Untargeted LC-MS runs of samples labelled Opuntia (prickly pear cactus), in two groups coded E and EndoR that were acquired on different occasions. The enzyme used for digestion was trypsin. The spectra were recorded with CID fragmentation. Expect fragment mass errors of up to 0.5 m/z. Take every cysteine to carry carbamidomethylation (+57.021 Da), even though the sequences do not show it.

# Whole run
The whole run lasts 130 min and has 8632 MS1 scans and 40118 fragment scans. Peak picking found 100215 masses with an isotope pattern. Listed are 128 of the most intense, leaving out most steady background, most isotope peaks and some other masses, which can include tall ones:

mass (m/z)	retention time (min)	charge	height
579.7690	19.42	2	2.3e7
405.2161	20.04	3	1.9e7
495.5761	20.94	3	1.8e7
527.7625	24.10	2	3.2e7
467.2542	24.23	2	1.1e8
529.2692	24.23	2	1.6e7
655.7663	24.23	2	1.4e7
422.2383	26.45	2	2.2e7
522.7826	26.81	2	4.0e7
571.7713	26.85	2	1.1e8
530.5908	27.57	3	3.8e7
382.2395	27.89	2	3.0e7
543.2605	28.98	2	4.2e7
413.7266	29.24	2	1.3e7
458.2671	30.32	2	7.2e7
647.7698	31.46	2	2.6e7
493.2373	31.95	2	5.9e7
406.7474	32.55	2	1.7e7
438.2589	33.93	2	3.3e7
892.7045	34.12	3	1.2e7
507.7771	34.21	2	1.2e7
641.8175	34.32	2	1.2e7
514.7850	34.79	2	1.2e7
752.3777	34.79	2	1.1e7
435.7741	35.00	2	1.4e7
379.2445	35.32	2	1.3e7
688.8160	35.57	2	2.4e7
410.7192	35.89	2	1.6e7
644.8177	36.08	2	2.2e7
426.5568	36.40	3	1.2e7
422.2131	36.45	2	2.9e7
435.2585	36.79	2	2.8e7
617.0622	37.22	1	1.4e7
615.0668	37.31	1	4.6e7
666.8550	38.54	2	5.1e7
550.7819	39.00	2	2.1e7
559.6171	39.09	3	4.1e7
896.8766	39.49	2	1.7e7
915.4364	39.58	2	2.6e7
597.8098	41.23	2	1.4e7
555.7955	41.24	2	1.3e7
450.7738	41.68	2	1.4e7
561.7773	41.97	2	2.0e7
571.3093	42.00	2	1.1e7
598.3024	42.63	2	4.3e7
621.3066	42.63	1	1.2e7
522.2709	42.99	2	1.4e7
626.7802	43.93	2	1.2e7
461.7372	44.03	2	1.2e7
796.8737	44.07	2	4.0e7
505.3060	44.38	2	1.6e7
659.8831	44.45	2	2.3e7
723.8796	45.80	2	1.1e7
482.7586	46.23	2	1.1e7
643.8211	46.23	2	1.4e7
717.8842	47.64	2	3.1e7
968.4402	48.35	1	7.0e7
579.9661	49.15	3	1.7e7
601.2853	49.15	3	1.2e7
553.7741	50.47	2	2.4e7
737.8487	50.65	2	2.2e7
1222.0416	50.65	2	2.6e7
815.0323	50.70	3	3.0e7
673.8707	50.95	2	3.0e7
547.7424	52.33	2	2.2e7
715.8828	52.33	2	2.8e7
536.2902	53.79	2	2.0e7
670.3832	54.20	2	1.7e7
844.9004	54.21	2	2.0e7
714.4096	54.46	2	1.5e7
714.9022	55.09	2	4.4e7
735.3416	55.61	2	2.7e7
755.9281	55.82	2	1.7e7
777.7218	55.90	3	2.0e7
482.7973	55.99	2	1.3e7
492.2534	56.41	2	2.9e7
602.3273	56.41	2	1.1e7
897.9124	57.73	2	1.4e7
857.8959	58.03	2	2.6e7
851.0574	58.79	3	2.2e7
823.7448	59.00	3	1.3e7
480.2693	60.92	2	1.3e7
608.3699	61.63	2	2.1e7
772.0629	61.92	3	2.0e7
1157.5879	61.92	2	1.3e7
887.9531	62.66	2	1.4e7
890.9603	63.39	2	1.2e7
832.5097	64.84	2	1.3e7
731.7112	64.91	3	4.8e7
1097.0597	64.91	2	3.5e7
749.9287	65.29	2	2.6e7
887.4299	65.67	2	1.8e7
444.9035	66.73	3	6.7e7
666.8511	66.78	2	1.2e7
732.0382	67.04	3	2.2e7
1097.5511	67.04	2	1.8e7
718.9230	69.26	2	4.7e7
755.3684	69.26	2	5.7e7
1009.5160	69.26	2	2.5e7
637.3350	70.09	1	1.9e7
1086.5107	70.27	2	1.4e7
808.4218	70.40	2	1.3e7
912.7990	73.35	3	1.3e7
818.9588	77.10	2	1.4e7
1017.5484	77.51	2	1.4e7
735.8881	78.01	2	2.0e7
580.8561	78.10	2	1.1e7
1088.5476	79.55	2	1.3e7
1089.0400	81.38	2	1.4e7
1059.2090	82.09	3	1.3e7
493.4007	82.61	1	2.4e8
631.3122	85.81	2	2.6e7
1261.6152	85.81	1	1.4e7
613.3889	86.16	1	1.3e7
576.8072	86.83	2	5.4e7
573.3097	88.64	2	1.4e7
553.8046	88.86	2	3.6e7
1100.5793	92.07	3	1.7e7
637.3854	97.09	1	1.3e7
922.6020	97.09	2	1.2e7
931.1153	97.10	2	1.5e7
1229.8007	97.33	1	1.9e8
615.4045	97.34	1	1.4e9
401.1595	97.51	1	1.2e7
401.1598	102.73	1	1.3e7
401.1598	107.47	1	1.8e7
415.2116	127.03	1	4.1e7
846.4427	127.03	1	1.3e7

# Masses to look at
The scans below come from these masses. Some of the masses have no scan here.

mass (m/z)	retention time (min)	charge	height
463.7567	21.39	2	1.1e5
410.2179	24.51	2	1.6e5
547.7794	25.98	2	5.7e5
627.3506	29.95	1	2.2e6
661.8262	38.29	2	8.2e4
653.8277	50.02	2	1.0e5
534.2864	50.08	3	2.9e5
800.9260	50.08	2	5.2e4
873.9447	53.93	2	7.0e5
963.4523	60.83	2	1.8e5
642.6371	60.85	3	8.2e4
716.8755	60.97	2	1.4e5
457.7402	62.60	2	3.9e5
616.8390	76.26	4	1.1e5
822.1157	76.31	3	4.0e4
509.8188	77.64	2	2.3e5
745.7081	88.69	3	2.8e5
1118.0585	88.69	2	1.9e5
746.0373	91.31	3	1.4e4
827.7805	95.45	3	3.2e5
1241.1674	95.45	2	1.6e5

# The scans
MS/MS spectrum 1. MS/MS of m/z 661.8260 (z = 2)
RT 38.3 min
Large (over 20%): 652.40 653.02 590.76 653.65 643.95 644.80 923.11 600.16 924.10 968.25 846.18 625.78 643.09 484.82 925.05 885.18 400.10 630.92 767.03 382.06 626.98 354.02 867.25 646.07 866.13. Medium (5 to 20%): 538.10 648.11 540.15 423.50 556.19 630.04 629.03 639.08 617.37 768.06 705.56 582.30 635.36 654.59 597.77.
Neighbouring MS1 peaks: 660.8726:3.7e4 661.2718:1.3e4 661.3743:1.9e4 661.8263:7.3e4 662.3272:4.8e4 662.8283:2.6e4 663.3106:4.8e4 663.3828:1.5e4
Suggested sequence: AATGVGVM(ox)MNDLK (low, 45%); alternatively AATGVGVMM(ox)NDLK (low, 45%)
Positional isomers that this scan does not fully resolve.
Fragment annotation under the best match:
767.03  y(6)
866.13  y(7)
923.11  y(8)
540.15  y(10)^2
590.76  y(11)^2
400.10  b(5)
556.19  b(7)
382.06  b(5)-H2O
538.10  b(7)-H2O
652.40  precursor-H2O^2
924.10  y(8) iso1

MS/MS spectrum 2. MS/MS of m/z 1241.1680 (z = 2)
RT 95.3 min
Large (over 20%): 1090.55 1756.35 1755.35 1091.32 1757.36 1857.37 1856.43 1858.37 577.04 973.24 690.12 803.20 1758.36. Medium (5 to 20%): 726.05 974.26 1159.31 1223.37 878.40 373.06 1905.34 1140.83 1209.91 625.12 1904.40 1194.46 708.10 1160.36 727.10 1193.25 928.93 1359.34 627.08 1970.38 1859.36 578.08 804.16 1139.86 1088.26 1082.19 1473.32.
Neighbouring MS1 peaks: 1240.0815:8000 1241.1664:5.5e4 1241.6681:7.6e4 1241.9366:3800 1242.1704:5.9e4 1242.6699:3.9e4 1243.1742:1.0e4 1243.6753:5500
Suggested sequence: SDVPIITPGELAEADGLLLGFPTR (very high, 99%)
Fragment annotation:
373.06  y(3)
577.04  y(5)
690.12  y(6)
803.20  y(7)
973.24  y(9)
1088.26  y(10)
1159.31  y(11)
1359.34  y(13)
878.40  y(17)^2
928.93  y(18)^2
1090.55  y(21)^2
1139.86  y(22)^2
625.12  b(6)
726.05  b(7)
1193.25  b(12)
708.10  b(7)-H2O
578.08  y(5) iso1
804.16  y(7) iso1
974.26  y(9) iso1
1160.36  y(11) iso1

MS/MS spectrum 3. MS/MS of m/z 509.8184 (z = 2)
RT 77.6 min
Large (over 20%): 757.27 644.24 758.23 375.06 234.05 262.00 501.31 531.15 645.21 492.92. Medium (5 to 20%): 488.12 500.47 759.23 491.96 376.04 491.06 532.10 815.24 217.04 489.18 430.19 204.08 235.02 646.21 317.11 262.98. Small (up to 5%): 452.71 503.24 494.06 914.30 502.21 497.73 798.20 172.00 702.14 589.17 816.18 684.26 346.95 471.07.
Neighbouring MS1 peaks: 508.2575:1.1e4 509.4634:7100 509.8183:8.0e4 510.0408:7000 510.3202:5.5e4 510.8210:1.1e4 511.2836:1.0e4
Suggested sequence: NFLLTLLGK (very high, 99%)
Fragment annotation:
204.08  y(2)
317.11  y(3)
430.19  y(4)
531.15  y(5)
644.24  y(6)
757.27  y(7)
452.71  y(8)^2
262.00  b(2)
375.06  b(3)
488.12  b(4)
589.17  b(5)
702.14  b(6)
815.24  b(7)
471.07  b(4)-NH3
684.26  b(6)-H2O
234.05  a(2)
346.95  a(3)
500.47  precursor-H2O^2
376.04  b(3) iso1
532.10  y(5) iso1
645.21  y(6) iso1
758.23  y(7) iso1
816.18  b(7) iso1

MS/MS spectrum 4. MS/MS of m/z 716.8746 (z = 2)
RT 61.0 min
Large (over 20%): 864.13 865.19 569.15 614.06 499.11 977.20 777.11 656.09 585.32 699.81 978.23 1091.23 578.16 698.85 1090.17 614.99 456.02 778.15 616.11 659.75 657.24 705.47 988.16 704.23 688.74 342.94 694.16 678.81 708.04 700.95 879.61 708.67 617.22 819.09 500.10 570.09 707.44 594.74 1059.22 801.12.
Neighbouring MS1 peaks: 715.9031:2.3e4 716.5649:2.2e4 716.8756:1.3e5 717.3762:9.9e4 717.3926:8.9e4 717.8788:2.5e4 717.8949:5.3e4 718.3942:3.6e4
Suggested sequence: DAGVLLSYDPNLR (moderate, 80%); alternatively DAGVLISYDPNLR (very low, 10%); alternatively DAGVILSYDPNLR (very low, 10%)
These differ only by I and L, which have the same mass.
Fragment annotation under the best match:
499.11  y(4)
614.06  y(5)
777.11  y(6)
864.13  y(7)
977.20  y(8)
1090.17  y(9)
342.94  b(4)
456.02  b(5)
569.15  b(6)
656.09  b(7)
819.09  b(8)
801.12  b(8)-H2O
707.44  precursor-H2O^2
708.67  precursor-NH3^2
500.10  y(4) iso1
570.09  b(6) iso1
778.15  y(6) iso1
978.23  y(8) iso1

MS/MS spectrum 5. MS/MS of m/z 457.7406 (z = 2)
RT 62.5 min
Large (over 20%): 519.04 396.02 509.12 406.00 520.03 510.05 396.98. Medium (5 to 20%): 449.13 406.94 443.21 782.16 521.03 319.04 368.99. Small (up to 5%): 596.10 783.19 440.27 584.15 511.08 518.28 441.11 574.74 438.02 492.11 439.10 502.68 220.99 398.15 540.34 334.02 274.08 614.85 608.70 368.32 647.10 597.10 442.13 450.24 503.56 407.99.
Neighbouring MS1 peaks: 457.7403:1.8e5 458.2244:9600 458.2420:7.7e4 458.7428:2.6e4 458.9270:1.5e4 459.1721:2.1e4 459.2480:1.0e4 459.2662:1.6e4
Suggested sequence: GPLQISWN (moderate, 70%); alternatively GPIQLSWN (very low, 5%); alternatively GPIQISWN (very low, 5%); alternatively GPLQLSWN (very low, 5%)
These differ only by I and L, which have the same mass.
Fragment annotation under the best match:
319.04  y(2)
406.00  y(3)
519.04  y(4)
647.10  y(5)
396.02  b(4)
509.12  b(5)
596.10  b(6)
782.16  b(7)
492.11  b(5)-NH3
396.98  b(4) iso1
406.94  y(3) iso1
510.05  b(5) iso1
520.03  y(4) iso1
597.10  b(6) iso1
783.19  b(7) iso1

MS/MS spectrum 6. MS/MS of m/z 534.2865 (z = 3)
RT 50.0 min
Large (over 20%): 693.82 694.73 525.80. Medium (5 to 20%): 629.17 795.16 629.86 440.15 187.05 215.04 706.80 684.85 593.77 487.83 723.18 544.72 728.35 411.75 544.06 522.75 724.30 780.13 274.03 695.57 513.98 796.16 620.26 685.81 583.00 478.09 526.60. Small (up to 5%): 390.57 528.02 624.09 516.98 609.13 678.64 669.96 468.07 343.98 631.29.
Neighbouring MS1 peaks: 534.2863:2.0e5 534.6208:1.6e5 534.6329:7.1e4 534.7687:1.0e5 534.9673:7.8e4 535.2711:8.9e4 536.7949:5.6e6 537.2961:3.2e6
Suggested sequence: TLEAVLNHVNTYAR (very high, 99%)
Fragment annotation:
624.09  y(5)
723.18  y(6)
487.83  y(8)^2
544.06  y(9)^2
593.77  y(10)^2
629.17  y(11)^2
693.82  y(12)^2
215.04  b(2)
343.98  b(3)
440.15  b(8)^2
684.85  y(12)-H2O^2
609.13  b(6)-H2O
187.05  a(2)

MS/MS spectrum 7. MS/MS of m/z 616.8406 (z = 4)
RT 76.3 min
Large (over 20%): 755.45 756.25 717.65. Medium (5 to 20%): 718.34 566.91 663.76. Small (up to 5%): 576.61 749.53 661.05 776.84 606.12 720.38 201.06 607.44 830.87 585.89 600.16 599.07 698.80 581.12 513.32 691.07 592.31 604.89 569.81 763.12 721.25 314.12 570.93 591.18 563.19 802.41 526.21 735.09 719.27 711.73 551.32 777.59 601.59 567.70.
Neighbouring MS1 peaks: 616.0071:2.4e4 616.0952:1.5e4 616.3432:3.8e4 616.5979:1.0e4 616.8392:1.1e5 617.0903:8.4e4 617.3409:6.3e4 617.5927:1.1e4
Suggested sequence: SILGLSHGFLLGHLQSLGQDFPK (very high, 99%)
Fragment annotation:
566.91  y(10)^2
663.76  y(12)^2
720.38  y(13)^2
776.84  y(14)^2
717.65  y(20)^3
755.45  y(21)^3
201.06  b(2)
513.32  b(10)^2
830.87  b(16)^2

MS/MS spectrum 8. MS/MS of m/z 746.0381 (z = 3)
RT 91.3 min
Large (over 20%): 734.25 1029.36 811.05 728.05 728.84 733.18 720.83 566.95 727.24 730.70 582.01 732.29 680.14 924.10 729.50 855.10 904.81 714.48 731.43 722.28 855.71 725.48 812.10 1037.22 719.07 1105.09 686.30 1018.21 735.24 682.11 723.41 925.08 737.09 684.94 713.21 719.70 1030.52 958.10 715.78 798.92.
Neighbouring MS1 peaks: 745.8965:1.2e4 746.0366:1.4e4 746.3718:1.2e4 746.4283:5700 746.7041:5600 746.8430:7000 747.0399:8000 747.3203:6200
Suggested sequence: NSGKNNTQPEEIENVPVNPR (very low, 25%); alternatively TLNTGAFQNAIFYLN(deam)SFADK (very low, 5%); alternatively something unlisted (moderate, 70%)
The fragments do not clearly separate these candidates.
Fragment annotation under the best match:
582.01  y(5)
924.10  y(8)
1037.22  y(9)
811.05  y(14)^2
1018.21  y(18)^2
925.08  y(8) iso1

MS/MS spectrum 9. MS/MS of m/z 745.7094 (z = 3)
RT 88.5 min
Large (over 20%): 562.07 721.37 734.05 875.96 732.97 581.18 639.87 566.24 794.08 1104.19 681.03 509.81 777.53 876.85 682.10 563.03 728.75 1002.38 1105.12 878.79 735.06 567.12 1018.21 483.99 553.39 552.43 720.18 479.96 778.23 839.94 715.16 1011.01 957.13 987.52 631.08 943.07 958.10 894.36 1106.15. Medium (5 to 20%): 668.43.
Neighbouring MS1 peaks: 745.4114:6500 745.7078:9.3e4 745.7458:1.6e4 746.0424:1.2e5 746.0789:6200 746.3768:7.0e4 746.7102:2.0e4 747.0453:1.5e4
Suggested sequence: TLNTGAFQNAIFYLNSFADK (high, 90%)
Fragment annotation:
479.96  y(4)
681.03  y(6)
794.08  y(7)
957.13  y(8)
1104.19  y(9)
1011.01  y(18)^2
1018.21  b(10)
509.81  b(10)^2
566.24  b(11)^2
639.87  b(12)^2
721.37  b(13)^2
777.53  b(14)^2
878.79  b(16)^2
987.52  b(18)^2
894.36  y(16)-H2O^2
631.08  b(12)-H2O^2 or b(12)-NH3^2
1105.12  y(9) iso1

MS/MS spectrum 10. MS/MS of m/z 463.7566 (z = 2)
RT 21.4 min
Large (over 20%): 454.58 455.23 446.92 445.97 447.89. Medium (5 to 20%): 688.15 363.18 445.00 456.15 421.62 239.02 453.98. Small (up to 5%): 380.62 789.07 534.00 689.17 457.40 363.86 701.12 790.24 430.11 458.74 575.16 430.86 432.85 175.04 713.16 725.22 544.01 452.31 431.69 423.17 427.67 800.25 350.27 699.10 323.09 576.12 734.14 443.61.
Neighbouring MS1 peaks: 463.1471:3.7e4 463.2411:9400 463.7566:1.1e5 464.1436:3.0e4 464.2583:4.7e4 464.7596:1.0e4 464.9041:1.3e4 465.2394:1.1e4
Suggested sequence: HTLAITDR (low, 60%); alternatively something unlisted (low, 40%)
Fragment annotation:
175.04  y(1)
575.16  y(5)
688.15  y(6)
239.02  b(2)
423.17  b(4)
454.58  precursor-H2O^2
689.17  y(6) iso1

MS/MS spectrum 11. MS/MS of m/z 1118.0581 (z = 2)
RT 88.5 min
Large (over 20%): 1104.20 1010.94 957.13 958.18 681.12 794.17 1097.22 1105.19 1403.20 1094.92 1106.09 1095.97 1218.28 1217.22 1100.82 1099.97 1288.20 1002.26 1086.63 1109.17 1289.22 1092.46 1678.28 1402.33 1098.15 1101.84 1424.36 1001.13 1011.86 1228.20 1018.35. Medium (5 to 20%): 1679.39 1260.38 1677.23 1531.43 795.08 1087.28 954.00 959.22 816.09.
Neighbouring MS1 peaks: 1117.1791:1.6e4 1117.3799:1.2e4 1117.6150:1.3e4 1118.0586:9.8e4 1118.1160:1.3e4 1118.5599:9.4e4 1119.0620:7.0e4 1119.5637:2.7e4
The same neutral mass as scan 9, at another charge and at about the same time. The peaks in common include scan 9's b(10), y(6), y(7), y(8), y(9) and y(18)^2.
Suggested sequence: TLNTGAFQNAIFYLNSFADK (very high, 99%)
Fragment annotation:
681.12  y(6)
794.17  y(7)
957.13  y(8)
1104.20  y(9)
1217.22  y(10)
1288.20  y(11)
1402.33  y(12)
954.00  y(17)^2
1010.94  y(18)^2
1018.35  b(10)
1087.28  y(9)-NH3
816.09  b(8)-NH3
1001.13  b(10)-NH3
1260.38  b(12)-H2O
1424.36  b(13)-NH3
795.08  y(7) iso1
1105.19  y(9) iso1
1289.22  y(11) iso1

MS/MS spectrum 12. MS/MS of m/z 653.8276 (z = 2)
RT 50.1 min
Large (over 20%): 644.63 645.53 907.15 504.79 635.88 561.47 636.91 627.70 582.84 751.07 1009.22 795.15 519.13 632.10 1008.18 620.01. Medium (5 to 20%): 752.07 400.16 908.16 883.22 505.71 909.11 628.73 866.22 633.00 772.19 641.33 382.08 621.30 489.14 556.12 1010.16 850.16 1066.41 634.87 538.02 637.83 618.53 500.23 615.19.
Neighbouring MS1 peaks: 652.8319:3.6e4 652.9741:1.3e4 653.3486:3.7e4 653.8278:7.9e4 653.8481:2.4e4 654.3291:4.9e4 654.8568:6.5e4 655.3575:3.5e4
Suggested sequence: AATGVGVMMNDLK (very high, 99%)
Fragment annotation:
489.14  y(4)
620.01  y(5)
751.07  y(6)
850.16  y(7)
907.15  y(8)
582.84  y(11)^2
400.16  b(5)
556.12  b(7)
382.08  b(5)-H2O
538.02  b(7)-H2O
644.63  precursor-H2O^2
752.07  y(6) iso1
908.16  y(8) iso1

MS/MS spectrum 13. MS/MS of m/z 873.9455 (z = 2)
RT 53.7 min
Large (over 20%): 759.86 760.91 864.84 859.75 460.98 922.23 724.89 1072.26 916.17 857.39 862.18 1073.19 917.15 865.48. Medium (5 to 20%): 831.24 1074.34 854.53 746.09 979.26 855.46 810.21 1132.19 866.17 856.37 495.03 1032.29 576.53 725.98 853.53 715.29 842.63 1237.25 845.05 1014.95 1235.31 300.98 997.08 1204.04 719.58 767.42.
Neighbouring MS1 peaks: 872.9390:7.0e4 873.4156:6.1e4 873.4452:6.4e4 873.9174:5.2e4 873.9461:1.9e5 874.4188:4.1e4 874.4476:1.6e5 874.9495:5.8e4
Suggested sequence: QALQAYGVAVDAVCPGK (very high, 99%)
Fragment annotation:
300.98  y(3)
460.98  y(4)
746.09  y(7)
916.17  y(9)
1072.26  y(11)
1235.31  y(12)
810.21  y(16)^2
831.24  b(8)
495.03  b(5)-NH3
864.84  precursor-H2O^2
1073.19  y(11) iso1

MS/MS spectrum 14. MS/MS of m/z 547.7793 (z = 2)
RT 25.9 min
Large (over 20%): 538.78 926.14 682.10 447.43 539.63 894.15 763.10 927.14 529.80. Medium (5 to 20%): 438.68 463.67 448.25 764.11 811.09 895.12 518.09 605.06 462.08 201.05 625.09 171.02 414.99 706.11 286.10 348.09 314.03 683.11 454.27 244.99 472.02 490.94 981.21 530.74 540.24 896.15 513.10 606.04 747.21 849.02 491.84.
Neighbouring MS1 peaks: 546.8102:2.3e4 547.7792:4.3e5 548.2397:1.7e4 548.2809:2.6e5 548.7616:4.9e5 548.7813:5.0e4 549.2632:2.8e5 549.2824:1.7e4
Suggested sequence: ISMGTSAVNSK (very high, 99%)
Fragment annotation:
348.09  y(3)
518.09  y(5)
605.06  y(6)
706.11  y(7)
763.10  y(8)
894.15  y(9)
447.43  y(9)^2
981.21  y(10)
490.94  y(10)^2
201.05  b(2)
747.21  b(8)
438.68  y(9)-H2O^2
314.03  b(3)-H2O
472.02  b(5)-H2O
462.08  a(5)
538.78  precursor-H2O^2
606.04  y(6) iso1
764.11  y(8) iso1
895.12  y(9) iso1

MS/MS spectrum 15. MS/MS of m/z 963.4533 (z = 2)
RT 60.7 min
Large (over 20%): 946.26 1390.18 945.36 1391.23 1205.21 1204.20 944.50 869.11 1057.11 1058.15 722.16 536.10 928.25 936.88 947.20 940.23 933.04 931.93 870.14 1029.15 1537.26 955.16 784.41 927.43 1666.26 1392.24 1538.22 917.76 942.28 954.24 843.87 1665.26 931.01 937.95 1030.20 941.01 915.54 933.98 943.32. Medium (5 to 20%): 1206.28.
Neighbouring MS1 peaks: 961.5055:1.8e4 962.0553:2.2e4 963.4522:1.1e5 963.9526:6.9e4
Suggested sequence: (pyro)-QGRPVCYNVFGEFQNK (high, 90%)
Fragment annotation:
536.10  y(4)
722.16  y(6)
869.11  y(7)
1057.11  b(9)
1204.20  b(10)
1390.18  b(12)
1537.26  b(13)
1665.26  b(14)
954.24  precursor-H2O^2
870.14  y(7) iso1
1391.23  b(12) iso1
1538.22  b(13) iso1
1666.26  b(14) iso1

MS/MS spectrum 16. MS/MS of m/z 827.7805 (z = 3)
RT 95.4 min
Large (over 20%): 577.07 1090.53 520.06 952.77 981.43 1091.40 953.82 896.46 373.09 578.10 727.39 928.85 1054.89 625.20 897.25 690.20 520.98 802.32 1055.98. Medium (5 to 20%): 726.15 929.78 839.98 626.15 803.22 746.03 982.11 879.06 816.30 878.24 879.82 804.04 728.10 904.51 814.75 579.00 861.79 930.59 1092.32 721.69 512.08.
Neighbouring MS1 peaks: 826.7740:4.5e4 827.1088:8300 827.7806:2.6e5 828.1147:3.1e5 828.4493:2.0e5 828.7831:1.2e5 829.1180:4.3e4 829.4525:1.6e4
The same neutral mass as scan 2, in a different charge state and at about the same time. The peaks in common include that scan's b(7), y(3), y(5), y(6), y(7), y(17)^2, y(18)^2 and y(21)^2.
Suggested sequence: SDVPIITPGELAEADGLLLGFPTR (high, 90%)
Fragment annotation:
373.09  y(3)
520.06  y(4)
577.07  y(5)
690.20  y(6)
803.22  y(7)
878.24  y(17)^2
928.85  y(18)^2
1090.53  y(21)^2
512.08  b(5)
625.20  b(6)
726.15  b(7)
839.98  b(17)^2
896.46  b(18)^2
952.77  b(19)^2
981.43  b(20)^2
1054.89  b(21)^2
520.98  y(4) iso1
578.10  y(5) iso1
626.15  b(6) iso1

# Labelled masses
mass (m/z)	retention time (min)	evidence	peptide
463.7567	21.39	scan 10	HTLAITDR (uncertain)
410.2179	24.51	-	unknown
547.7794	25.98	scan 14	ISMGTSAVNSK
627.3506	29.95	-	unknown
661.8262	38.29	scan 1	AATGVGVM(ox)MNDLK (site uncertain)
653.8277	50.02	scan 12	AATGVGVMMNDLK
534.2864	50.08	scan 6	TLEAVLNHVNTYAR
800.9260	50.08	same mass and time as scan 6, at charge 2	TLEAVLNHVNTYAR
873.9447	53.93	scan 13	QALQAYGVAVDAVCPGK
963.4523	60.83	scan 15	(pyro)-QGRPVCYNVFGEFQNK
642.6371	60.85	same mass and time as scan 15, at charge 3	(pyro)-QGRPVCYNVFGEFQNK
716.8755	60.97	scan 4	DAGVLLSYDPNLR (I or L uncertain)
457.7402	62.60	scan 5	GPLQISWN (I or L uncertain)
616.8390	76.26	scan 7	SILGLSHGFLLGHLQSLGQDFPK
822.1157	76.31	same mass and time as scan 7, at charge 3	SILGLSHGFLLGHLQSLGQDFPK
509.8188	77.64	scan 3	NFLLTLLGK
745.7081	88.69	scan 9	TLNTGAFQNAIFYLNSFADK
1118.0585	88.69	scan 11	TLNTGAFQNAIFYLNSFADK
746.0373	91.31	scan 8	NSGKNNTQPEEIENVPVNPR (only a guess)
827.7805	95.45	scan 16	SDVPIITPGELAEADGLLLGFPTR
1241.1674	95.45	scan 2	SDVPIITPGELAEADGLLLGFPTR